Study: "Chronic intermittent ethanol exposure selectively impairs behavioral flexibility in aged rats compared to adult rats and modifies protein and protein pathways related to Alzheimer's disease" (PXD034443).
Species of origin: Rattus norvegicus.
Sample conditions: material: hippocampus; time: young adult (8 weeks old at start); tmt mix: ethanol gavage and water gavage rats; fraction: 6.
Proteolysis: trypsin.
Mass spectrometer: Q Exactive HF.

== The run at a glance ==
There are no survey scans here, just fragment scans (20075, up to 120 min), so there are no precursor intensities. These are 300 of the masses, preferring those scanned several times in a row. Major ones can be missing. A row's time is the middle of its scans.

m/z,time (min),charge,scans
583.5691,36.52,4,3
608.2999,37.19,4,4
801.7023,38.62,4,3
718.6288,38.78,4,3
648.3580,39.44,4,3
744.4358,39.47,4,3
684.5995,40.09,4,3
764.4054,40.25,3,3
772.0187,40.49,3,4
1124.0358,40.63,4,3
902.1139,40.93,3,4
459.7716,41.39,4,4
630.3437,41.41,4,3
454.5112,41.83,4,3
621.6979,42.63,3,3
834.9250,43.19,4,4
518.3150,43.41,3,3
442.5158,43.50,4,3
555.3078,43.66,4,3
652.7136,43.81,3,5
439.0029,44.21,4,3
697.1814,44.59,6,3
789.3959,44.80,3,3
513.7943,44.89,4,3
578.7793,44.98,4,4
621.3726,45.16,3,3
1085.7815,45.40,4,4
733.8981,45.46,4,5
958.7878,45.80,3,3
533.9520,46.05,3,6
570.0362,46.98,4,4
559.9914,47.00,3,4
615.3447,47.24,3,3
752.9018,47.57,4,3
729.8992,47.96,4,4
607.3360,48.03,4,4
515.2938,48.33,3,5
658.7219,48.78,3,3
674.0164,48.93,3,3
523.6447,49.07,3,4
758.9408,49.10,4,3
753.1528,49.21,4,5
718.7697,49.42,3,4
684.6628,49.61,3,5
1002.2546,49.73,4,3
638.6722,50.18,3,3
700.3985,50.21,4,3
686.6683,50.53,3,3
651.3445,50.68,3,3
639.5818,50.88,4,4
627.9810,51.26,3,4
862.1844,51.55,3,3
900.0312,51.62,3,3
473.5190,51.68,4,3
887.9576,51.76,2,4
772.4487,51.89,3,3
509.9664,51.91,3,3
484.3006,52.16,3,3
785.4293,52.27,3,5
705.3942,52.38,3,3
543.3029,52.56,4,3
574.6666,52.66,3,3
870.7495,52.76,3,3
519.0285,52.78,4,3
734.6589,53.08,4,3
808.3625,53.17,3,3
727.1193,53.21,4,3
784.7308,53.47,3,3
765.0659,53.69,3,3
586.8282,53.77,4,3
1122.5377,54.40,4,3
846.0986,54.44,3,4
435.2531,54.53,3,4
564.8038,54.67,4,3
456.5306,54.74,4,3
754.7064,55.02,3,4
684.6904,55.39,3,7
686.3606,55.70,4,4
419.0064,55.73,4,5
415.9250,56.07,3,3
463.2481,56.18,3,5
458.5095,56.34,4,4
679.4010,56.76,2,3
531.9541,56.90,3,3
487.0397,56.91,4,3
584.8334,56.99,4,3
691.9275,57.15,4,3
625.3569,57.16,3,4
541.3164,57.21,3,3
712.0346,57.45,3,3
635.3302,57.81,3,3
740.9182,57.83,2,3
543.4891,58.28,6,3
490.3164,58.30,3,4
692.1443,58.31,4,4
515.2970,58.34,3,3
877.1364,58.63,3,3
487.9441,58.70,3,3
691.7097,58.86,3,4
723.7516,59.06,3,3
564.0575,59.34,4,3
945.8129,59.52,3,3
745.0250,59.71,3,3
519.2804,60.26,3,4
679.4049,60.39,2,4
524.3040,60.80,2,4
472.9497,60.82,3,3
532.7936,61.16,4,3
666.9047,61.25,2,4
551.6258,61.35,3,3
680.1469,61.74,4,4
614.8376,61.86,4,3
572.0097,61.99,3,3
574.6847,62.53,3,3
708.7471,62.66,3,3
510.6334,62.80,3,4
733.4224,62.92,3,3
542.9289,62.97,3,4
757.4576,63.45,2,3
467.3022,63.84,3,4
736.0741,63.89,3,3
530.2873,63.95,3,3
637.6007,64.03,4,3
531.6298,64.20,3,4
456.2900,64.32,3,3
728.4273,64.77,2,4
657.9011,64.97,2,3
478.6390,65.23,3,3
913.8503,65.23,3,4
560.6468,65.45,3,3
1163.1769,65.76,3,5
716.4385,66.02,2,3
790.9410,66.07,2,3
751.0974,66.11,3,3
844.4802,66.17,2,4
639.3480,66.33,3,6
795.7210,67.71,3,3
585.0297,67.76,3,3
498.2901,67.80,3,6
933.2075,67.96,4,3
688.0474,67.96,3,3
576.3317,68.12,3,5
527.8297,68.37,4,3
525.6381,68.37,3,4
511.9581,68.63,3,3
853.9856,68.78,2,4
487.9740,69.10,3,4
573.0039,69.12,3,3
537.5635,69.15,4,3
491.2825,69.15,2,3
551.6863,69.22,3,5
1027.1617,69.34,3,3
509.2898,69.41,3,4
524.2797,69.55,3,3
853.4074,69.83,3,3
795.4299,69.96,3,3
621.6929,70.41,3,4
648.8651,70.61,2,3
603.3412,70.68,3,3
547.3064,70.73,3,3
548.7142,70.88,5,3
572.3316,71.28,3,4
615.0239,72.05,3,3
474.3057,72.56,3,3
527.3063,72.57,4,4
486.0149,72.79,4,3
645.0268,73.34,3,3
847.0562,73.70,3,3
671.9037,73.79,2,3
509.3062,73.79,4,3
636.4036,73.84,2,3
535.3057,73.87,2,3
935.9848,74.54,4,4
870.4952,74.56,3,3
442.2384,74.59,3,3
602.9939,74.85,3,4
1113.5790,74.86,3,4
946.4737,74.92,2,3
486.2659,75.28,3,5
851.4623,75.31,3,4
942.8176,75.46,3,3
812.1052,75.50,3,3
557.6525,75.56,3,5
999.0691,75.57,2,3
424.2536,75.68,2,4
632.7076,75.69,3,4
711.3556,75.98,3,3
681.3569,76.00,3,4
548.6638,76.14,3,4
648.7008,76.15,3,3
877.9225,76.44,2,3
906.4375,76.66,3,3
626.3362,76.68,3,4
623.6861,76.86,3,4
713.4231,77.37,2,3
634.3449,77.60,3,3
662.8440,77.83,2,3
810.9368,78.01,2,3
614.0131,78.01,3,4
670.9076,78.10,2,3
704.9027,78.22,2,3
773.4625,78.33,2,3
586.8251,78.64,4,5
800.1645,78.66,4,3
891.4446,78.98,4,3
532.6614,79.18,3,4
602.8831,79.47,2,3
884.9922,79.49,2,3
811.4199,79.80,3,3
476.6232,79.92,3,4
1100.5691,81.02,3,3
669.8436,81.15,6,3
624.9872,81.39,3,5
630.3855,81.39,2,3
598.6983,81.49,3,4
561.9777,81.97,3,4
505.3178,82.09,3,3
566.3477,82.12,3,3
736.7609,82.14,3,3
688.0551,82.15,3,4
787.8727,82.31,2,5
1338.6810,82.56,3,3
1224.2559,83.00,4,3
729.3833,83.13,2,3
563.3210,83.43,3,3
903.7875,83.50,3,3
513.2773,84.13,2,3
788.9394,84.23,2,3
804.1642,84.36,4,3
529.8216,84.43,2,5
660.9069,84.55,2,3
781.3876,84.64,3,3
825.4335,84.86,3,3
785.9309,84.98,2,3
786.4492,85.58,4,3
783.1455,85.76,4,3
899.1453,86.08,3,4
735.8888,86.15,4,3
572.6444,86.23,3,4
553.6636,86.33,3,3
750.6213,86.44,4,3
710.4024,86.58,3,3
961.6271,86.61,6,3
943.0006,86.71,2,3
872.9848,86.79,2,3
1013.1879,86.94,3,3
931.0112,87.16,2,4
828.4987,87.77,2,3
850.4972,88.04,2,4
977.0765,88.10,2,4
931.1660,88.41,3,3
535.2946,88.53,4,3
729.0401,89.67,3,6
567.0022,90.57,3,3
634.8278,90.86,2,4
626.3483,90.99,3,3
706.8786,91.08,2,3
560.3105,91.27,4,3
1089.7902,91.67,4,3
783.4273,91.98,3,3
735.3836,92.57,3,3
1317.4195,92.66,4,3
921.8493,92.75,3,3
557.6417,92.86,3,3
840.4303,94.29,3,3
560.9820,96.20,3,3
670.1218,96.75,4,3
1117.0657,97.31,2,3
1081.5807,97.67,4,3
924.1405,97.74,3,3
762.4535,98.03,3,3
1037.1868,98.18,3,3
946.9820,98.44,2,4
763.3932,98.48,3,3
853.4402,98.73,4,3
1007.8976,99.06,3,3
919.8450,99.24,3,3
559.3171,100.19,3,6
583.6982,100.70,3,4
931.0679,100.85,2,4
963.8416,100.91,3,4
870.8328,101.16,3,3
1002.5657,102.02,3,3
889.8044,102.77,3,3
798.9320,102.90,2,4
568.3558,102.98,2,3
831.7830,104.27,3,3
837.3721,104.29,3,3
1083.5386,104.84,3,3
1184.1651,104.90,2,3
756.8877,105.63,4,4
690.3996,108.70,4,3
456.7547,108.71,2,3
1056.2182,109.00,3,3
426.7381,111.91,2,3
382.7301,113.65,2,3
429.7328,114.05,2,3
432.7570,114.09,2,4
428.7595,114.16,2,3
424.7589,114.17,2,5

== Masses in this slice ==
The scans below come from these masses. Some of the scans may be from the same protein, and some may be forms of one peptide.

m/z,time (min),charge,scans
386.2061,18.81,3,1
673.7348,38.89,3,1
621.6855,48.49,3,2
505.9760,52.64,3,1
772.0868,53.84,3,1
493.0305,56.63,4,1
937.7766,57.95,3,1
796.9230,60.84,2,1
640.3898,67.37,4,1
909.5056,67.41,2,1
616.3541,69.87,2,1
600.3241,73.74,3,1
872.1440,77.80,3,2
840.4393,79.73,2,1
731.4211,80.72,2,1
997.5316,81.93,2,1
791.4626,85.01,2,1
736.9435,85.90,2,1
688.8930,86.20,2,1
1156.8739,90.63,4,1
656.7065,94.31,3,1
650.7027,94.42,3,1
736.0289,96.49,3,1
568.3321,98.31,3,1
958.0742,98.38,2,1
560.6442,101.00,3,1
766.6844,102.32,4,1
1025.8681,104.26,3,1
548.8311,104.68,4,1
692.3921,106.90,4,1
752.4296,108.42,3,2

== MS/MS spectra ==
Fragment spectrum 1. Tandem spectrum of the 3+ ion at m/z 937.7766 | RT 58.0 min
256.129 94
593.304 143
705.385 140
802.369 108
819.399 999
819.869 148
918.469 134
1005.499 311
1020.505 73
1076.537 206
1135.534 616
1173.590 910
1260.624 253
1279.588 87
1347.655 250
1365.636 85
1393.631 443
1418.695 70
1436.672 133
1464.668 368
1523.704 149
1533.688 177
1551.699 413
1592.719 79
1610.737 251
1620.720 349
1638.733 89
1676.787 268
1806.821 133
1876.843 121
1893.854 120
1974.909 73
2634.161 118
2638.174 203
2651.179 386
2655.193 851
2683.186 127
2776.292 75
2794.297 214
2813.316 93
Best hit: (tmtpro)-ERDWEN(deam)GSNASSPASVPEYTGPR, probability 0.99
Source protein: Calmodulin regulated spectrin-associated protein family, member 3 (Camsap3, A0A8I6AHT4)
Assigned peaks: 256.129: int SPA | 593.304: y5 | 705.385: b3 | 802.369: y7-NH3 | 819.399: y7 | 819.869: b12++ | 918.469: y8 | 1005.499: y9 | 1020.505: b5 | 1076.537: y10 | 1135.534: b6 | 1173.590: y11 | 1260.624: y12 | 1279.588: b8 | 1347.655: y13 | 1365.636: a9 | 1393.631: b9 | 1418.695: y14 | 1436.672: a10 | 1464.668: b10 | 1523.704: a11 | 1533.688: b11-H2O | 1551.699: b11 | 1610.737: a12 | 1620.720: b12-H2O | 1638.733: b12 | 1676.787: y17 | 1806.821: b14 | 1876.843: b15-NH3 | 1893.854: b15 | 1974.909: b16-H2O

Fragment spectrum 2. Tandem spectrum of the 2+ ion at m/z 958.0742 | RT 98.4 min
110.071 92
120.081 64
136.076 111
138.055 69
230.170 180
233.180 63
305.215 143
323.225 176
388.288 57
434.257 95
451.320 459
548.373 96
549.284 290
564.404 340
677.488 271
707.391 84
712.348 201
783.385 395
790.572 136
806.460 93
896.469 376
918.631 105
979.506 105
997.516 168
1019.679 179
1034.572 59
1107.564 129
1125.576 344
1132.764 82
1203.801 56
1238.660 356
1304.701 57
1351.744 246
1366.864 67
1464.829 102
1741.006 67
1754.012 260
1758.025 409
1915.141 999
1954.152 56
Best hit: (tmtpro)-EDYALTQIILK(tmtpro), probability 0.99
Source protein: Kynurenine formamidase (Afmid, M0RC77)
Assigned peaks: 136.076: immonium Y | 305.215: cleaved tag | 434.257: b1 | 451.320: y1 | 549.284: b2 | 564.404: y2 | 677.488: y3 | 712.348: b3 | 783.385: b4 | 790.572: y4 | 896.469: b5 | 918.631: y5 | 979.506: b6-H2O | 997.516: b6 | 1019.679: y6 | 1107.564: b7-H2O | 1125.576: b7 | 1132.764: y7 | 1203.801: y8 | 1238.660: b8 | 1351.744: b9 | 1366.864: y9 | 1464.829: b10 | 1915.141: p

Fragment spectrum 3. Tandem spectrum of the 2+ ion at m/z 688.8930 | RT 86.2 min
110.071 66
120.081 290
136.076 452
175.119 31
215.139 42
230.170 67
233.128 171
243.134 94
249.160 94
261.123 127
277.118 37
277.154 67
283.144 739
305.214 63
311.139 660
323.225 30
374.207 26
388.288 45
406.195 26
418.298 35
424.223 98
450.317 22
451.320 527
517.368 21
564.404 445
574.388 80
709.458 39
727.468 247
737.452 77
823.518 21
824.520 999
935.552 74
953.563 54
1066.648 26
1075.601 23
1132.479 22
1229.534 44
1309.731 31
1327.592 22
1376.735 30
Best hit: FYLEPYLK(tmtpro), probability 0.99
Source protein: Cytochrome b-c1 complex subunit 7 (Uqcrb, K3W4V0)
Assigned peaks: 120.081: immonium F | 136.076: immonium Y | 215.139: int LE-CO | 233.128: int PY-CO | 243.134: int LE | 249.160: int YL-CO | 261.123: int PY | 277.154: int YL | 283.144: a2 | 305.214: cleaved tag | 311.139: b2 | 374.207: int PYL | 406.195: int YLE | 424.223: b3 | 451.320: y1 | 564.404: y2 | 709.458: y3-H2O | 727.468: y3 | 824.520: y4 | 935.552: y5-H2O | 953.563: y5 | 1066.648: y6

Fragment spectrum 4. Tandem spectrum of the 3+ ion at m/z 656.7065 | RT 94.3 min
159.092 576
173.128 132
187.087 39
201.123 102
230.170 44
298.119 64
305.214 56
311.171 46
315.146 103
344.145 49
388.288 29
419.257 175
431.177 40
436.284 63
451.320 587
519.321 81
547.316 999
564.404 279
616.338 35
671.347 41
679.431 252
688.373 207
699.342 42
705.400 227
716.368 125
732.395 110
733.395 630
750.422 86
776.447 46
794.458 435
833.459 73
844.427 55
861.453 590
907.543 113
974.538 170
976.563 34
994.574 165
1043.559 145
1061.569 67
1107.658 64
Best hit: (tmtpro)-NQWQLSLDDLK(tmtpro), probability 0.99
Source protein: 2',3'-cyclic-nucleotide 3'-phosphodiesterase (Cnp, P13233)
Assigned peaks: 159.092: immonium W | 173.128: int LS-CO | 201.123: int LS | 305.214: cleaved tag | 315.146: int QW | 344.145: int LDD | 419.257: b1 | 431.177: int SLDD | 451.320: y1 | 519.321: a2 | 547.316: b2 | 564.404: y2 | 679.431: y3 | 705.400: a3 | 716.368: b3-NH3 | 733.395: b3 | 776.447: y4-H2O | 794.458: y4 | 833.459: a4 | 844.427: b4-NH3 | 861.453: b4 | 907.543: y5 | 974.538: b5 | 976.563: y6-H2O | 994.574: y6 | 1043.559: b6-H2O | 1061.569: b6 | 1107.658: y7

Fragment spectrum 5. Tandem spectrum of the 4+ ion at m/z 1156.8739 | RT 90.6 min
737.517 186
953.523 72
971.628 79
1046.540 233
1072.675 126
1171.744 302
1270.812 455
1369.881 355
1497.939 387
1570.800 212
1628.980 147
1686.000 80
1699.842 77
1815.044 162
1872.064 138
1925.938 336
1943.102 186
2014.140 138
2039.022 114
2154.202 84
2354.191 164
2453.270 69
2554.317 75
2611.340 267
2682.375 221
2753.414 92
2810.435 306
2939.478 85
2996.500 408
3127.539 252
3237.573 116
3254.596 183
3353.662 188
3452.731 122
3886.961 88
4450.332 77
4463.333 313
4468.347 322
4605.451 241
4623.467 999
Best hit: (tmtpro)-K(tmtpro)PHTVVVQMGEGAAGTVTTLLPEEPAGALDLTGMRPESR, probability 0.99
Source protein: Protein bassoon (Bsn, O88778)
Assigned peaks: 737.517: b1 | 971.628: b3 | 1046.540: y9 | 1072.675: b4 | 1171.744: b5 | 1270.812: b6 | 1369.881: b7 | 1497.939: b8 | 1570.800: y15 | 1628.980: b9 | 1686.000: b10 | 1699.842: y16 | 1815.044: b11 | 1872.064: b12 | 1925.938: y18 | 1943.102: b13 | 2014.140: b14 | 2039.022: y19 | 2154.202: b16-H2O | 2354.191: y22 | 2453.270: y23 | 2554.317: y24 | 2611.340: y25 | 2682.375: y26 | 2753.414: y27 | 2810.435: y28 | 2939.478: y29 | 2996.500: y30 | 3127.539: y31 | 3237.573: y32-H2O | 4450.332: b38

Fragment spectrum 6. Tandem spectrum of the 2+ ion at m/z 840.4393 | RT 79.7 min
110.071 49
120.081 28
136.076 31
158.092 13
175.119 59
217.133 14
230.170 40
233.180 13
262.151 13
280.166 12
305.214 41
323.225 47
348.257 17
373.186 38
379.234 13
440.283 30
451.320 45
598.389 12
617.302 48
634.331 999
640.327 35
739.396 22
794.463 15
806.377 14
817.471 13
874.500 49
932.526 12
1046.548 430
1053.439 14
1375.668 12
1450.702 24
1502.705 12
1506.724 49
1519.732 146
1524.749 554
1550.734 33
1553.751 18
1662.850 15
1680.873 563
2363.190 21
Best hit: (tmtpro)-Q(-nh3)PVVYGDPFQSR, probability 0.35
Source protein: Protein bassoon (Bsn, O88778), if the peptide is right
Assigned peaks: 120.081: immonium F | 136.076: immonium Y | 158.092: y1-NH3 | 175.119: y1 | 262.151: y2 | 305.214: cleaved tag | 373.186: y3-NH3 | 617.302: y5-NH3 | 634.331: y5 | 806.377: y7 | 874.500: b5 | 1046.548: b7

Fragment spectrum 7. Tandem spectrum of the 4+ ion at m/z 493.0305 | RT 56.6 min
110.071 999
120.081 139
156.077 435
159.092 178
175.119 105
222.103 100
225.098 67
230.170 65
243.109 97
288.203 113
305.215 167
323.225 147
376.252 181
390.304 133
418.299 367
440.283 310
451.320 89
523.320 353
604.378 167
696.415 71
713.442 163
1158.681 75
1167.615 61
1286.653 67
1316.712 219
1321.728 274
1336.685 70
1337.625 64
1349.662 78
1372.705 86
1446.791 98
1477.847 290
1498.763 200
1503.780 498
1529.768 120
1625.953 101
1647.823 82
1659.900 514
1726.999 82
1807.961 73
Best hit: unidentified

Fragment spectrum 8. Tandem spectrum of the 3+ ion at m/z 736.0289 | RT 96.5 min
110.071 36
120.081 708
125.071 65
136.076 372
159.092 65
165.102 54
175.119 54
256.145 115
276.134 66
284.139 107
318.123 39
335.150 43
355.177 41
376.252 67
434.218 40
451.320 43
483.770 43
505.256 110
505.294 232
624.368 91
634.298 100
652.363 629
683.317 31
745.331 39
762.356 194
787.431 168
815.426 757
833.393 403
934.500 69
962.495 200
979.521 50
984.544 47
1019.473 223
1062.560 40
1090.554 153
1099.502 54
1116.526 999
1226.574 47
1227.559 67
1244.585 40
Best hit: (tmtpro)-AEFYFQPWAQEAVC(cam)R, probability 0.99
Source protein: SWI/SNF related, matrix associated, actin dependent regulator of chromatin, subfamily d, member 1 (Smarcd1, D3ZBS9)
Assigned peaks: 120.081: immonium F | 136.076: immonium Y | 159.092: immonium W | 175.119: y1 | 256.145: int PW-CO | 276.134: int FQ | 284.139: int PW | 318.123: y2-NH3 | 335.150: y2 | 355.177: int PWA | 376.252: b1 | 434.218: y3 | 505.256: y4 | 505.294: b2 | 624.368: a3 | 634.298: y5 | 652.363: b3 | 683.317: int PWAQEA | 745.331: y6-NH3 | 762.356: y6 | 787.431: a4 | 815.426: b4 | 833.393: y7 | 934.500: a5 | 962.495: b5 | 1019.473: y8 | 1062.560: a6 | 1090.554: b6 | 1099.502: y9-NH3 | 1116.526: y9 | 1226.574: y10-H2O | 1227.559: y10-NH3 | 1244.585: y10

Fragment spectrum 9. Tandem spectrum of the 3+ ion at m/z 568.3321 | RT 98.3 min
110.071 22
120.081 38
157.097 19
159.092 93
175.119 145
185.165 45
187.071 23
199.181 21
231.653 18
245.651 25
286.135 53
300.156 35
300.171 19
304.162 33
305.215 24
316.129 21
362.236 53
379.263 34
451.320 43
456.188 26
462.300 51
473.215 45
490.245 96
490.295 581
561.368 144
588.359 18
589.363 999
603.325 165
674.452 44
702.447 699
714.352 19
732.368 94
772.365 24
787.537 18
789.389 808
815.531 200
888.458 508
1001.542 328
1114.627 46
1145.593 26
Best hit: (tmtpro)-GQVLLVGELWER, probability 0.99
Source protein: Similar to human chromosome 2 open reading frame 72 (C9h2orf72, D4A6R4)
Assigned peaks: 157.097: int VG | 159.092: immonium W | 175.119: y1 | 187.071: int GE | 300.156: int GEL | 300.171: int LW | 304.162: y2 | 305.215: cleaved tag | 316.129: int WE | 362.236: b1 | 462.300: a2 | 473.215: y3-NH3 | 490.245: y3 | 490.295: b2 | 561.368: a3 | 589.363: b3 | 603.325: y4 | 674.452: a4 | 702.447: b4 | 714.352: y5-H2O | 732.368: y5 | 772.365: y6-NH3 | 787.537: a5 | 789.389: y6 | 815.531: b5 | 888.458: y7 | 1001.542: y8 | 1114.627: y9

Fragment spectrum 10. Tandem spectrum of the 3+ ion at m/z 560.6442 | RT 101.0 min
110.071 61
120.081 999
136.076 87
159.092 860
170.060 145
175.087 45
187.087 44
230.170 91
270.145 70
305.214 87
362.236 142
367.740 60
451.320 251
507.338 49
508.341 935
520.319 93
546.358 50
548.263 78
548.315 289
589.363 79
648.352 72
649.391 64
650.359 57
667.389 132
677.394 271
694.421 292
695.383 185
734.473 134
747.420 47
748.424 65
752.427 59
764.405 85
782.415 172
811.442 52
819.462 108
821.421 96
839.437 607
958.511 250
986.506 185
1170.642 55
Best hit: (tmtpro)-GWFSGFWGK(tmtpro), probability 0.99
Source protein: Vacuolar protein sorting 13 homolog C (Vps13c, A0A8I5ZMR7)
Assigned peaks: 120.081: immonium F | 159.092: immonium W | 305.214: cleaved tag | 362.236: b1 | 451.320: y1 | 508.341: y2 | 520.319: a2 | 548.315: b2 | 667.389: a3 | 677.394: y3-NH3 | 694.421: y3 | 695.383: b3 | 764.405: b4-H2O | 782.415: b4 | 811.442: a5 | 821.421: b5-H2O | 839.437: b5 | 958.511: a6 | 986.506: b6

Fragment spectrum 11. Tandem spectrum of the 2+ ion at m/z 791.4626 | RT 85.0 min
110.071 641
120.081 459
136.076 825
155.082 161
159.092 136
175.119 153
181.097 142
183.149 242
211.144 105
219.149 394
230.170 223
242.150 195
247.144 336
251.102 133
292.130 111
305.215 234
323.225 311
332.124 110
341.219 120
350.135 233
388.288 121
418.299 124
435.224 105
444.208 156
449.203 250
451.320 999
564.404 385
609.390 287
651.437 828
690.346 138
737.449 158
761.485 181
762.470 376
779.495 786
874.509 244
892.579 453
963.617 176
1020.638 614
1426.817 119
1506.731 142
Best hit: VFSDIGAIQSLK(tmtpro), probability 0.99
Source protein: NAD(+) hydrolase SARM1 (Sarm1, D3ZUM2)
Assigned peaks: 120.081: immonium F | 219.149: a2 | 242.150: int IQ | 247.144: b2 | 305.215: cleaved tag | 332.124: int FSD-H2O | 350.135: int FSD | 449.203: b4 | 451.320: y1 | 564.404: y2 | 651.437: y3 | 690.346: b7 | 761.485: y4-H2O | 762.470: y4-NH3 | 779.495: y4 | 892.579: y5 | 963.617: y6 | 1020.638: y7

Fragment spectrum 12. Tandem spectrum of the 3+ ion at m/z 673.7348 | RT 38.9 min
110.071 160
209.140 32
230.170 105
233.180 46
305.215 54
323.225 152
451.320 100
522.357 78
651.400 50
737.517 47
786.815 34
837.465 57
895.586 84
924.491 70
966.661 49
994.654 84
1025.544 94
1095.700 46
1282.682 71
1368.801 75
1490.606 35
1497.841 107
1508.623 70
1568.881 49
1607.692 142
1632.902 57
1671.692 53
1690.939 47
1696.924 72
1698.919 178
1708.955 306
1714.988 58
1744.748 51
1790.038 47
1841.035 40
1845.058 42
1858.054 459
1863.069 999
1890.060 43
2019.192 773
Best hit: (tmtpro)-K(tmtpro)GTVTSGEEAK(tmtpro), probability 0.99
Source protein: Chromodomain helicase DNA binding protein 2 (Chd2, A0A0G2KA92)
Assigned peaks: 305.215: cleaved tag | 451.320: y1 | 522.357: y2 | 651.400: y3 | 737.517: b1 | 837.465: y5 | 895.586: b3 | 924.491: y6 | 966.661: a4 | 994.654: b4 | 1025.544: y7 | 1095.700: b5 | 1282.682: y10 | 1368.801: b8 | 1497.841: b9 | 1568.881: b10 | 2019.192: p

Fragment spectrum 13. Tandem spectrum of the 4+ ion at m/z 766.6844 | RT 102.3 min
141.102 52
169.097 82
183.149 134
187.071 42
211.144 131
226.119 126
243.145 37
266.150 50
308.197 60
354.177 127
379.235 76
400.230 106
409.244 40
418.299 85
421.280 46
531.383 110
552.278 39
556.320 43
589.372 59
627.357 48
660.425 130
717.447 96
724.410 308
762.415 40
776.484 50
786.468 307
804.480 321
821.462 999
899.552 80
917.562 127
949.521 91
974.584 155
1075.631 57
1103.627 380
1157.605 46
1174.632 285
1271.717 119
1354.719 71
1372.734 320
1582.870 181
Best hit: (tmtpro)-LLEGSLGEPAPLPLPTPQQPPAGVPQR, probability 0.99
Source protein: a variant or close relative of Protein bassoon (Bsn, O88778)
Assigned peaks: 141.102: int PA-CO | 169.097: int PA | 183.149: int PL-CO | 187.071: int EG | 211.144: int PL | 226.119: int PQ | 266.150: int PAP | 308.197: int PLP | 354.177: int PQQ | 379.235: int PAPL | 400.230: y3 | 409.244: int PLPT | 418.299: b1 | 421.280: int PLPL | 531.383: b2 | 552.278: int PTPQQ | 556.320: y5 | 589.372: int PAPLPL | 627.357: y6 | 660.425: b3 | 717.447: b4 | 724.410: y7 | 776.484: a5 | 786.468: b5-H2O | 804.480: b5 | 821.462: y8 | 899.552: b6-H2O | 917.562: b6 | 949.521: y9 | 974.584: b7 | 1075.631: a8 | 1103.627: b8 | 1157.605: y11-NH3 | 1174.632: y11 | 1271.717: b10 | 1354.719: y13-H2O | 1372.734: y13 | 1582.870: y15

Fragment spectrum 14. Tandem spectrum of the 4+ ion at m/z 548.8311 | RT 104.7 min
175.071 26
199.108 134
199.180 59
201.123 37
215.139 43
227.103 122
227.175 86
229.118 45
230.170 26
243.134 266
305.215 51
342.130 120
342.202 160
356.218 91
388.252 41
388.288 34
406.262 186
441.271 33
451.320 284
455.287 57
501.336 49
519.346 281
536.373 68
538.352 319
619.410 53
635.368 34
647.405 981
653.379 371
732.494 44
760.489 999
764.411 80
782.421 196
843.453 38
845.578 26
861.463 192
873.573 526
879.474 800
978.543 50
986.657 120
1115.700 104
Best hit: (tmtpro)-TLQIILEVVPEDSK(tmtpro), probability 0.99
Source protein: Solute carrier family 7 member 11 (Slc7a11, A0ABK0LY33)
Assigned peaks: 199.108: int PE-CO | 199.180: int II-CO | 201.123: int EV-CO | 215.139: int LE-CO | 227.103: int PE | 227.175: int II | 229.118: int EV | 243.134: int LE | 305.215: cleaved tag | 342.130: int PED | 342.202: int LEV | 356.218: int ILE | 406.262: b1 | 441.271: int LEVV | 451.320: y1 | 455.287: int ILEV | 501.336: b2-H2O | 519.346: b2 | 538.352: y2 | 619.410: a3 | 635.368: y3-H2O | 647.405: b3 | 653.379: y3 | 732.494: a4 | 760.489: b4 | 764.411: y4-H2O | 782.421: y4 | 845.578: a5 | 861.463: y5-H2O | 873.573: b5 | 879.474: y5 | 978.543: y6 | 986.657: b6 | 1115.700: b7

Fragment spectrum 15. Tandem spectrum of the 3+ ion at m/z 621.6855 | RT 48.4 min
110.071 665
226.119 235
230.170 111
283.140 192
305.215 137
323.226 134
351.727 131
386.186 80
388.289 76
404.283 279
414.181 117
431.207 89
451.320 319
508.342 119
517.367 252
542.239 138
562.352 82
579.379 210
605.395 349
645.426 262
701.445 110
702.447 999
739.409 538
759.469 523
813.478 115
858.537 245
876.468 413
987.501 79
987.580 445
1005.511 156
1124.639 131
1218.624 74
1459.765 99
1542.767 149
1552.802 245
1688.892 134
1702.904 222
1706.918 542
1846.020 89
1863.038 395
Best hit: (tmtpro)-VLQNVEHC(cam)QK(tmtpro), probability 0.99
Source protein: Bq135360 (Saal1, Q7TP01)
Assigned peaks: 110.071: immonium H | 305.215: cleaved tag | 404.283: b1 | 451.320: y1 | 517.367: b2 | 562.352: y2-NH3 | 579.379: y2 | 645.426: b3 | 739.409: y3 | 759.469: b4 | 858.537: b5 | 876.468: y4 | 987.501: y5-H2O | 987.580: b6 | 1005.511: y5 | 1124.639: b7 | 1218.624: y7 | 1459.765: y9 | 1863.038: p

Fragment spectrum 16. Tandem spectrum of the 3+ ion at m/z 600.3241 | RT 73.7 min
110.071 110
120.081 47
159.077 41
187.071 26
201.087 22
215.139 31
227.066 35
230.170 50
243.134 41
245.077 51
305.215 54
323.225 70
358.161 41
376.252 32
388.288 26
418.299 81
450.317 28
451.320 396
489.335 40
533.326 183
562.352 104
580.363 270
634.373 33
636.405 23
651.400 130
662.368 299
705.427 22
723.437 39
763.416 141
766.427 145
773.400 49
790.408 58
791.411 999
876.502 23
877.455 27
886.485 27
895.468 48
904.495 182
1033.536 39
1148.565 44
Best hit: (tmtpro)-LDEELEDAEK(tmtpro), probability 0.99
Source protein: 26S proteasome non-ATPase regulatory subunit 6 (Psmd6, Q6PCT9)
Assigned peaks: 159.077: int DA-CO | 187.071: int DA | 201.087: int AE | 215.139: int EL-CO | 227.066: int DE-H2O | 243.134: int EL | 245.077: int DE | 305.215: cleaved tag | 358.161: int LED | 418.299: b1 | 451.320: y1 | 533.326: b2 | 562.352: y2-H2O | 580.363: y2 | 634.373: a3 | 651.400: y3 | 662.368: b3 | 763.416: a4 | 766.427: y4 | 773.400: b4-H2O | 791.411: b4 | 876.502: a5 | 877.455: y5-H2O | 886.485: b5-H2O | 895.468: y5 | 904.495: b5 | 1033.536: b6 | 1148.565: b7

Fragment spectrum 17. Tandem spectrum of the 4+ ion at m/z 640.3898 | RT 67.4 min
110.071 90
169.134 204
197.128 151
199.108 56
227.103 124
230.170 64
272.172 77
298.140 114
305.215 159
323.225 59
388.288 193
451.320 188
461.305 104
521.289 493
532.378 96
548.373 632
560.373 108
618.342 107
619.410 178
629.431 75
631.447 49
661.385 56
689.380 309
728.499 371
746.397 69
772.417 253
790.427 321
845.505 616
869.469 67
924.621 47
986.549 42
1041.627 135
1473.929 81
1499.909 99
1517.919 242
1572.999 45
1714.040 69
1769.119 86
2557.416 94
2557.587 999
Best hit: (tmtpro)-TDPATPVVK(tmtpro)PVPEAPK(tmtpro), probability 0.99
Source protein: Protein bassoon (Bsn, O88778)
Assigned peaks: 169.134: int PV-CO | 197.128: int PV | 199.108: int TP | 227.103: int PE | 298.140: int PEA | 305.215: cleaved tag | 451.320: y1 | 521.289: b2 | 532.378: int VK(tmtpro) | 548.373: y2 | 618.342: b3 | 619.410: y3 | 629.431: int VK(tmtpro)P | 631.447: int VVK(tmtpro) | 661.385: a4 | 689.380: b4 | 728.499: int PVVK(tmtpro) | 772.417: b5-H2O | 790.427: b5 | 845.505: y5 | 869.469: b6-H2O | 924.621: int PVVK(tmtpro)PV | 986.549: b7 | 1041.627: y7 | 1473.929: y8 | 1499.909: b9-H2O | 1517.919: b9 | 1572.999: y9 | 1714.040: b11 | 1769.119: y11

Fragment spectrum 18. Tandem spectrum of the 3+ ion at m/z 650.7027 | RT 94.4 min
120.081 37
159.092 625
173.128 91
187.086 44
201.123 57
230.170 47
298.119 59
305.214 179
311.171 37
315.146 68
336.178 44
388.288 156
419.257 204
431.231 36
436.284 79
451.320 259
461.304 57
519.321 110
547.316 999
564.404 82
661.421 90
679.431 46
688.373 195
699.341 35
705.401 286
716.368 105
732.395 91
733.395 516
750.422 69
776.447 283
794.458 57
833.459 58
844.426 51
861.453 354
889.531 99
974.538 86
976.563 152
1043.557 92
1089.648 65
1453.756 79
Best hit: unknown

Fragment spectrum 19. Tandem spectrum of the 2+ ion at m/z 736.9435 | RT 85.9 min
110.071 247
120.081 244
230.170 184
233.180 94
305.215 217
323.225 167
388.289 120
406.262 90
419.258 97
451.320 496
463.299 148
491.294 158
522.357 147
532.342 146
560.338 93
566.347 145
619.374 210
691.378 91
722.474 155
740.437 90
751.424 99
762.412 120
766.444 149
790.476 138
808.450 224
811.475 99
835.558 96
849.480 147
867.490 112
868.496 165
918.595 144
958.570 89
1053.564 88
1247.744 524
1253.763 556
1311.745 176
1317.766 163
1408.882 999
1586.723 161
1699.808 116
Best hit: (tmtpro)-WM(ox)LSLAK(tmtpro), probability 0.99
Source protein: 2',3'-cyclic-nucleotide 3'-phosphodiesterase (Cnp, P13233)
Assigned peaks: 305.215: cleaved tag | 451.320: y1 | 463.299: a1 | 491.294: b1 | 522.357: y2 | 722.474: y4 | 835.558: y5 | 918.595: y6-CH4SO | 958.570: b6-CH4SO

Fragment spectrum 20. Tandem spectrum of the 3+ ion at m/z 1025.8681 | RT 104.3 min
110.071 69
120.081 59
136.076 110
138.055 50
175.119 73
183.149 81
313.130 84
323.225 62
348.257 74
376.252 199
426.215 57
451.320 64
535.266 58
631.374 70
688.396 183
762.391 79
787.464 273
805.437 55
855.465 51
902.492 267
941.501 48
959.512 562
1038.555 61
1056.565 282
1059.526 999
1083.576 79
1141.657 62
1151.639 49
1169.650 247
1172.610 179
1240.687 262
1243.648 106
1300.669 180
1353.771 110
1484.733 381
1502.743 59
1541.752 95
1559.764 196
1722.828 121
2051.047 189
Best hit: (tmtpro)-APSAGVDGPLALYGW(ox)GALPAENISLC(cam)R, probability 0.90
Source protein: Protein bassoon (Bsn, O88778)
Assigned peaks: 136.076: immonium Y | 175.119: y1 | 348.257: a1 | 376.252: b1 | 535.266: y4 | 631.374: b4 | 688.396: b5 | 762.391: y6 | 787.464: b6 | 902.492: b7 | 941.501: b8-H2O | 959.512: b8 | 1038.555: b9-H2O | 1056.565: b9 | 1059.526: y9 | 1141.657: a10 | 1151.639: b10-H2O | 1169.650: b10 | 1172.610: y10 | 1240.687: b11 | 1243.648: y11 | 1300.669: y12 | 1353.771: b12 | 1484.733: y13-H2O | 1502.743: y13 | 1541.752: y14-H2O | 1559.764: y14 | 1722.828: y15

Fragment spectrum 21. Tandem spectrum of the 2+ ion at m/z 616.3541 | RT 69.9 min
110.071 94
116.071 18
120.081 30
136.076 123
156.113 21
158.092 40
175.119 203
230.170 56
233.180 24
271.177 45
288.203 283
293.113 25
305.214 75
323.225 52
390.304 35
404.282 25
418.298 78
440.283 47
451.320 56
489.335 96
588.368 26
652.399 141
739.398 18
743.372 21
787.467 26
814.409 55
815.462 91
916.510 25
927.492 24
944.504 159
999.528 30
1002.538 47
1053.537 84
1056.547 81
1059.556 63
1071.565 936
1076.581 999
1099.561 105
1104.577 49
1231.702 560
Best hit: (tmtpro)-LAYYEIR, probability 0.99
Source protein: Vacuolar protein sorting 13 homolog C (Vps13c, A0A8I5ZMR7)
Assigned peaks: 136.076: immonium Y | 158.092: y1-NH3 | 175.119: y1 | 271.177: y2-NH3 | 288.203: y2 | 305.214: cleaved tag | 390.304: a1 | 418.298: b1 | 489.335: b2 | 652.399: b3 | 743.372: y5 | 787.467: a4 | 814.409: y6 | 815.462: b4 | 916.510: a5 | 944.504: b5 | 1231.702: p

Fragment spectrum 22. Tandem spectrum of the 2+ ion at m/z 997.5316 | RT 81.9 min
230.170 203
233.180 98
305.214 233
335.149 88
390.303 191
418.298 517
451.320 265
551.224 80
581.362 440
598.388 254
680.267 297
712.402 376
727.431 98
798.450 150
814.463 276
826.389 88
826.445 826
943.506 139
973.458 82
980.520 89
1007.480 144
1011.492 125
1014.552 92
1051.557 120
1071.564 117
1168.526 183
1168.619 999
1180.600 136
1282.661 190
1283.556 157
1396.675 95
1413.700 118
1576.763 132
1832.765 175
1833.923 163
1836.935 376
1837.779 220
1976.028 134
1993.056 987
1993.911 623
Best hit: (tmtpro)-LYMNPGAESEFK(tmtpro), probability 0.99
Source protein: Vacuolar protein sorting 13 homolog C (Vps13c, A0A8I5ZMR7)
Assigned peaks: 305.214: cleaved tag | 390.303: a1 | 418.298: b1 | 451.320: y1 | 581.362: b2 | 598.388: y2 | 712.402: b3 | 727.431: y3 | 798.450: a4 | 814.463: y4 | 826.445: b4 | 943.506: y5 | 980.520: b6 | 1014.552: y6 | 1051.557: b7 | 1071.564: y7 | 1168.619: y8 | 1180.600: b8 | 1282.661: y9 | 1396.675: b10 | 1413.700: y10 | 1576.763: y11
Another precursor seems to contribute: (tmtpro)-YQDDFLLDESEC(cam)R [z=2] - 335.149: y2 | 551.224: y4 | 680.267: y5 | 826.389: b4 | 973.458: b5 | 1168.526: y9 | 1283.556: y10

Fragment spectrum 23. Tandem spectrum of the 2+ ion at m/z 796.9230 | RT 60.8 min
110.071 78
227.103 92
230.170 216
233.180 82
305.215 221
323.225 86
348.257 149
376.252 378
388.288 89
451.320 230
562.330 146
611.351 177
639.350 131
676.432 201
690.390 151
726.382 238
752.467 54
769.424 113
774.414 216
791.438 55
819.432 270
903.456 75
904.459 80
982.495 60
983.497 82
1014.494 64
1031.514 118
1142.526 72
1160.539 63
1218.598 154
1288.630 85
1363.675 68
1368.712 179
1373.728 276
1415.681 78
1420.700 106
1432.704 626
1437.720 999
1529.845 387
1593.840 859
Best hit: (tmtpro)-AWQEYC(cam)K(tmtpro), probability 0.99
Source protein: Delta(14)-sterol reductase TM7SF2 (Tm7sf2, A6HZC6)
Assigned peaks: 305.215: cleaved tag | 348.257: a1 | 376.252: b1 | 451.320: y1 | 562.330: b2 | 611.351: y2 | 690.390: b3 | 774.414: y3 | 791.438: a4 | 819.432: b4 | 903.456: y4 | 904.459: y4 isotope | 982.495: b5 | 1014.494: y5-NH3 | 1031.514: y5 | 1142.526: b6

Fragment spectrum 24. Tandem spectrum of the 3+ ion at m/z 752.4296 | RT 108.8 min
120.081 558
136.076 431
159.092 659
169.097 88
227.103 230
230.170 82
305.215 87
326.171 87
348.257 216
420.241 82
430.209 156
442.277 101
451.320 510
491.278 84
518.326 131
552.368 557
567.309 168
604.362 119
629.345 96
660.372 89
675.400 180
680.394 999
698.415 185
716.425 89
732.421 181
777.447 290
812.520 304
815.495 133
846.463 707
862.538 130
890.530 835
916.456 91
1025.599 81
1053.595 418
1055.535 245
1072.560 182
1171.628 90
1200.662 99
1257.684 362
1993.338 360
Best hit: (tmtpro)-DFLPLYFGWFLTK(tmtpro), probability 0.99
Source protein: 2',3'-cyclic-nucleotide 3'-phosphodiesterase (Cnp, P13233)
Assigned peaks: 120.081: immonium F | 136.076: immonium Y | 159.092: immonium W | 305.215: cleaved tag | 420.241: b1 | 451.320: y1 | 552.368: y2 | 567.309: b2 | 680.394: b3 | 777.447: b4 | 812.520: y4 | 862.538: a5 | 890.530: b5 | 1025.599: a6 | 1053.595: b6 | 1200.662: b7 | 1257.684: b8

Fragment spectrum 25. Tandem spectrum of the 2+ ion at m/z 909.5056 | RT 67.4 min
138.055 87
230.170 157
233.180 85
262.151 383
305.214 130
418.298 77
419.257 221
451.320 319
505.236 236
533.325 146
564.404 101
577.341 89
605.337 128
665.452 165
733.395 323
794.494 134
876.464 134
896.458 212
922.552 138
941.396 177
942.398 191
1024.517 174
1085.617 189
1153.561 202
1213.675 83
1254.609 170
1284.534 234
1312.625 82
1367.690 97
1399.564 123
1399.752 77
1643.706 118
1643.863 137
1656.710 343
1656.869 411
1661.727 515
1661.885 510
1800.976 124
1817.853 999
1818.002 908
Best hit: (tmtpro)-NWQYQETIK(tmtpro), probability 0.99
Source protein: 26S proteasome non-ATPase regulatory subunit 6 (Psmd6, Q6PCT9)
Assigned peaks: 305.214: cleaved tag | 419.257: b1 | 451.320: y1 | 564.404: y2 | 577.341: a2 | 605.337: b2 | 665.452: y3 | 733.395: b3 | 794.494: y4 | 896.458: b4 | 922.552: y5 | 1024.517: b5 | 1085.617: y6 | 1153.561: b6 | 1213.675: y7 | 1254.609: b7 | 1367.690: b8 | 1399.752: y8 | 1818.002: p

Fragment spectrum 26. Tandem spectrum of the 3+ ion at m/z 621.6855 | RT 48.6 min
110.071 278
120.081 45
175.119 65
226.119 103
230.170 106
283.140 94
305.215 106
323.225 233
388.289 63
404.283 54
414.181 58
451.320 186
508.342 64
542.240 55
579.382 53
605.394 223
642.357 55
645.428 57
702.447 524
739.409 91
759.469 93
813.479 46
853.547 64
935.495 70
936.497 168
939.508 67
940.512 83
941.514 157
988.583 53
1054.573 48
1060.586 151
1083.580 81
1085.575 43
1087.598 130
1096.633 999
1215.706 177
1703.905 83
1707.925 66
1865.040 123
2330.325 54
The same precursor as scan 15 and at about the same time. Recurring here: that scan's b1, b3, b4, y1, y2 and y3.
Best hit: (tmtpro)-VLQNVEHC(cam)QK(tmtpro), probability 0.99
Source protein: Bq135360 (Saal1, Q7TP01)
Assigned peaks: 110.071: immonium H | 305.215: cleaved tag | 404.283: b1 | 451.320: y1 | 579.382: y2 | 645.428: b3 | 739.409: y3 | 759.469: b4

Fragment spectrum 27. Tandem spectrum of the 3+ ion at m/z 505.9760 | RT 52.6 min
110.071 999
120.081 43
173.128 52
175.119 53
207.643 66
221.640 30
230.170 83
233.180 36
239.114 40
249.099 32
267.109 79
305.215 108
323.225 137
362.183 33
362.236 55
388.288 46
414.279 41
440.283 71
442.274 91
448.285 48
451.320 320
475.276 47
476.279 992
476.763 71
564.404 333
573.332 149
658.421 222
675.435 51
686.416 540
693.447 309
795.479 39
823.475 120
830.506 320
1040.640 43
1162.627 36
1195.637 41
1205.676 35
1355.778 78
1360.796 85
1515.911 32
Best hit: (tmtpro)-GNPLHELK(tmtpro), probability 0.99
Source protein: Vacuolar protein sorting 13 homolog C (Vps13c, A0A8I5ZMR7)
Assigned peaks: 110.071: immonium H | 239.114: int HE-CO | 249.099: int HE-H2O | 267.109: int HE | 305.215: cleaved tag | 362.236: b1 | 448.285: a2 | 451.320: y1 | 476.279: b2 | 476.763: b6++ | 564.404: y2 | 573.332: b3 | 658.421: a4 | 675.435: y3-H2O | 686.416: b4 | 693.447: y3 | 795.479: a5 | 823.475: b5 | 830.506: y4 | 1040.640: y6 | 1515.911: p

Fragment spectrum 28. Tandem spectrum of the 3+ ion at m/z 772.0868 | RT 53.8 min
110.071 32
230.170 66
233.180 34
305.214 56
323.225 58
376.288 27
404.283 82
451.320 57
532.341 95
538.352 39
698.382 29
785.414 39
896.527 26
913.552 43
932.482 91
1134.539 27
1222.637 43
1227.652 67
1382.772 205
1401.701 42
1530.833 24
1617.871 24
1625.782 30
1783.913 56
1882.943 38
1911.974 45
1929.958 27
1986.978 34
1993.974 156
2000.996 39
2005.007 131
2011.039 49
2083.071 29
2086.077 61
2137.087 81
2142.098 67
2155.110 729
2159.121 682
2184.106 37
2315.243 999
Best hit: (tmtpro)-VQPQRPAVSDFSC(cam)SK(tmtpro), probability 0.99
Source protein: Crystallin beta-gamma domain containing 3 (Crybg3, M0RDY6)
Assigned peaks: 305.214: cleaved tag | 376.288: a1 | 404.283: b1 | 451.320: y1 | 532.341: b2 | 538.352: y2 | 698.382: y3 | 785.414: y4 | 896.527: b5-NH3 | 913.552: b5 | 932.482: y5 | 1134.539: y7 | 1382.772: b10 | 1401.701: y10

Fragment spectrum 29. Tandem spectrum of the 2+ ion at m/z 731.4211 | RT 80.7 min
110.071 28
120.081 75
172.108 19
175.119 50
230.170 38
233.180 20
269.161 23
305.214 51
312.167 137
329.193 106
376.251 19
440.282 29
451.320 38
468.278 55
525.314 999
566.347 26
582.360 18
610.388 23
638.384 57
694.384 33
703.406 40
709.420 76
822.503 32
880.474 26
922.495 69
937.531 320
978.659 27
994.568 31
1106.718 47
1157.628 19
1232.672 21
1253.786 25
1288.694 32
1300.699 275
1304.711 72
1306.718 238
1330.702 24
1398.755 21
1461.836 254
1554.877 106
Best hit: (tmtpro)-YGLALDPVPGR, probability 0.95
Source protein: Protein bassoon (Bsn, O88778)
Assigned peaks: 175.119: y1 | 305.214: cleaved tag | 312.167: y3-NH3 | 329.193: y3 | 440.282: a1 | 468.278: b1 | 525.314: y5 | 610.388: a3 | 638.384: b3 | 709.420: b4 | 822.503: b5 | 937.531: b6 | 994.568: y10 | 1461.836: p

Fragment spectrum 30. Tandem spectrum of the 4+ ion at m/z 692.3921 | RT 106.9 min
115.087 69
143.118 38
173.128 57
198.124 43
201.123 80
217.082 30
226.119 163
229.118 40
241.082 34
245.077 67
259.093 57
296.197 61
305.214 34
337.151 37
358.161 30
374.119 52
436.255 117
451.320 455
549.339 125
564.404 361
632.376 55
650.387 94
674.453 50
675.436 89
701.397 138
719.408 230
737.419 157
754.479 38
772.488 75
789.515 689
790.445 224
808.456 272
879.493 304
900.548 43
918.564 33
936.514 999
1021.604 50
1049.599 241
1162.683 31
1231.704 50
Best hit: (tmtpro)-MITSAAGIISLLDEEEPQLK(tmtpro), probability 0.99
Source protein: 26S proteasome non-ATPase regulatory subunit 1 (Psmd1, O88761)
Assigned peaks: 173.128: int IS-CO | 198.124: int PQ-CO | 201.123: int IS | 217.082: int DE-CO | 226.119: int PQ | 229.118: int LD | 241.082: int EE-H2O | 245.077: int DE | 259.093: int EE | 305.214: cleaved tag | 358.161: int LDE | 374.119: int DEE | 436.255: b1 | 451.320: y1 | 549.339: b2 | 564.404: y2 | 632.376: b3-H2O | 650.387: b3 | 674.453: y3-H2O | 675.436: y3-NH3 | 719.408: b4-H2O | 737.419: b4 | 772.488: y4-NH3 | 789.515: y4 | 790.445: b5-H2O | 808.456: b5 | 879.493: b6 | 900.548: y5-H2O | 918.564: y5 | 936.514: b7 | 1021.604: a8 | 1049.599: b8 | 1162.683: b9 | 1231.704: b10-H2O

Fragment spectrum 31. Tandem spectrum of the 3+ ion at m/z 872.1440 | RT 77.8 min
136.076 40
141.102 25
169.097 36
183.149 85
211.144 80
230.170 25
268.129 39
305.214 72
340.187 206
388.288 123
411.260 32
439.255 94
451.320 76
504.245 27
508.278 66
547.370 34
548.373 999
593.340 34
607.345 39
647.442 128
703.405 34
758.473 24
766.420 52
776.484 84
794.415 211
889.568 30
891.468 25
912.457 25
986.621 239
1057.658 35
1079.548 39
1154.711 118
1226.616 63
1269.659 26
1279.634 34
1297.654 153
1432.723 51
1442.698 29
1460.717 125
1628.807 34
Best hit: SNC(cam)K(tmtpro)PSTFAYPAPLEVPK(tmtpro), probability 0.99
Source protein: 26S proteasome non-ATPase regulatory subunit 1 (Psmd1, O88761)
Assigned peaks: 136.076: immonium Y | 141.102: int PA-CO | 169.097: int PA | 183.149: int PL-CO | 211.144: int PL | 305.214: cleaved tag | 340.187: int PLE | 439.255: int PLEV | 451.320: y1 | 504.245: int PSTFA | 508.278: int PAPLE | 548.373: y2 | 593.340: int C(cam)K(tmtpro) | 607.345: int PAPLEV | 647.442: y3 | 758.473: y4-H2O | 766.420: a4 | 776.484: y4 | 794.415: b4 | 889.568: y5 | 891.468: b5 | 986.621: y6 | 1057.658: y7 | 1079.548: b7 | 1154.711: y8 | 1226.616: b8 | 1269.659: a9 | 1279.634: b9-H2O | 1297.654: b9 | 1432.723: a10 | 1442.698: b10-H2O | 1460.717: b10 | 1628.807: b12

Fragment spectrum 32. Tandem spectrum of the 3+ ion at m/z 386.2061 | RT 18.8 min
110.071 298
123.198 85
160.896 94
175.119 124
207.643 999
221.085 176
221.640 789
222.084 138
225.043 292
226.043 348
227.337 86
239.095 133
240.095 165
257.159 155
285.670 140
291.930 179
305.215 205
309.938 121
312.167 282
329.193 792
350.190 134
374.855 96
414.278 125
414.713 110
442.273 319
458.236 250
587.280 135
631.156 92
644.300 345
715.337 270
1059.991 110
Best hit: (tmtpro)-HAGEEPGR, probability 0.99
Source protein: Protein bassoon (Bsn, O88778)
Assigned peaks: 110.071: immonium H | 175.119: y1 | 221.640: b1++ | 257.159: b2++ | 285.670: b3++ | 305.215: cleaved tag | 312.167: y3-NH3 | 329.193: y3 | 350.190: b4++ | 414.278: a1 | 414.713: b5++ | 442.273: b1 | 458.236: y4 | 587.280: y5 | 644.300: y6 | 715.337: y7

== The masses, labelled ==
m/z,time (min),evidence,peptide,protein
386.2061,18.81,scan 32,(tmtpro)-HAGEEPGR,Bsn
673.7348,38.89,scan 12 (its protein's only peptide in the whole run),(tmtpro)-K(tmtpro)GTVTSGEEAK(tmtpro),Chd2 (rests on one peptide)
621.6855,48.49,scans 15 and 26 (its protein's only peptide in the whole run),(tmtpro)-VLQNVEHC(cam)QK(tmtpro),Saal1 (rests on one peptide)
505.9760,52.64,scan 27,(tmtpro)-GNPLHELK(tmtpro),Vps13c
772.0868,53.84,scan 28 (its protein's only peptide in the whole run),(tmtpro)-VQPQRPAVSDFSC(cam)SK(tmtpro),Crybg3 (rests on one peptide)
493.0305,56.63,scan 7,unknown,-
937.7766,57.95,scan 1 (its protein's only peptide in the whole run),(tmtpro)-ERDWEN(deam)GSNASSPASVPEYTGPR,Camsap3 (rests on one peptide)
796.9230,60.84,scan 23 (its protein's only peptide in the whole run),(tmtpro)-AWQEYC(cam)K(tmtpro),Tm7sf2 (rests on one peptide)
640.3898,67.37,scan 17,(tmtpro)-TDPATPVVK(tmtpro)PVPEAPK(tmtpro),Bsn
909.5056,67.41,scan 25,(tmtpro)-NWQYQETIK(tmtpro),Psmd6
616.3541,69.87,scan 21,(tmtpro)-LAYYEIR,Vps13c
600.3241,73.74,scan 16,(tmtpro)-LDEELEDAEK(tmtpro),Psmd6
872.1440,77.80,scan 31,SNC(cam)K(tmtpro)PSTFAYPAPLEVPK(tmtpro),Psmd1
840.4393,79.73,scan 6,(tmtpro)-Q(-nh3)PVVYGDPFQSR (only a guess),"Bsn, if the peptide is right"
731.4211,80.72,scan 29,(tmtpro)-YGLALDPVPGR,Bsn
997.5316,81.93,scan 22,(tmtpro)-LYMNPGAESEFK(tmtpro),Vps13c
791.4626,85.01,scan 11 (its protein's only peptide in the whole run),VFSDIGAIQSLK(tmtpro),Sarm1 (rests on one peptide)
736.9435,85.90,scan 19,(tmtpro)-WM(ox)LSLAK(tmtpro),Cnp
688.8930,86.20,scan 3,FYLEPYLK(tmtpro),Uqcrb
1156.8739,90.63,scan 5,(tmtpro)-K(tmtpro)PHTVVVQMGEGAAGTVTTLLPEEPAGALDLTGMRPESR,Bsn
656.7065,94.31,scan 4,(tmtpro)-NQWQLSLDDLK(tmtpro),Cnp
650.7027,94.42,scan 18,unknown,-
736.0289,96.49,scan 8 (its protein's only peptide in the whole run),(tmtpro)-AEFYFQPWAQEAVC(cam)R,Smarcd1 (rests on one peptide)
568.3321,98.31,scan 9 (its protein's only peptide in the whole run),(tmtpro)-GQVLLVGELWER,C9h2orf72 (rests on one peptide)
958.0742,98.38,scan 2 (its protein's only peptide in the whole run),(tmtpro)-EDYALTQIILK(tmtpro),Afmid (rests on one peptide)
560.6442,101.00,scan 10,(tmtpro)-GWFSGFWGK(tmtpro),Vps13c
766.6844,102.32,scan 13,(tmtpro)-LLEGSLGEPAPLPLPTPQQPPAGVPQR,a variant or close relative of Bsn
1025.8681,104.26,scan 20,(tmtpro)-APSAGVDGPLALYGW(ox)GALPAENISLC(cam)R,Bsn
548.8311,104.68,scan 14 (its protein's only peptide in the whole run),(tmtpro)-TLQIILEVVPEDSK(tmtpro),Slc7a11 (rests on one peptide)
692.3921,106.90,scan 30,(tmtpro)-MITSAAGIISLLDEEEPQLK(tmtpro),Psmd1
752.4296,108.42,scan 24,(tmtpro)-DFLPLYFGWFLTK(tmtpro),Cnp

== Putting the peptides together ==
- Scans 4, 19 and 24: 3 peptides of 2',3'-cyclic-nucleotide 3'-phosphodiesterase (Cnp, P13233). These scans cover residues 164-174, 183-195 and 379-385 of its 420 residues.
- Scans 5, 13, 17, 20, 29 and 32: 6 peptides of Protein bassoon (Bsn, O88778) or of its close relatives. Scan 6 may belong here too.
- Scans 10, 21, 22 and 27: 4 peptides of Vacuolar protein sorting 13 homolog C (Vps13c, A0A8I5ZMR7). These scans cover residues 282-293, 448-456, 1421-1428 and 3354-3360 of its 3718 residues.
- Scans 16 and 25: 2 peptides of 26S proteasome non-ATPase regulatory subunit 6 (Psmd6, Q6PCT9). These scans cover residues 84-93 and 363-371 of its 389 residues.
- Scans 30 and 31: 2 peptides of 26S proteasome non-ATPase regulatory subunit 1 (Psmd1, O88761). These scans cover residues 1-20 and 804-821 of its 953 residues.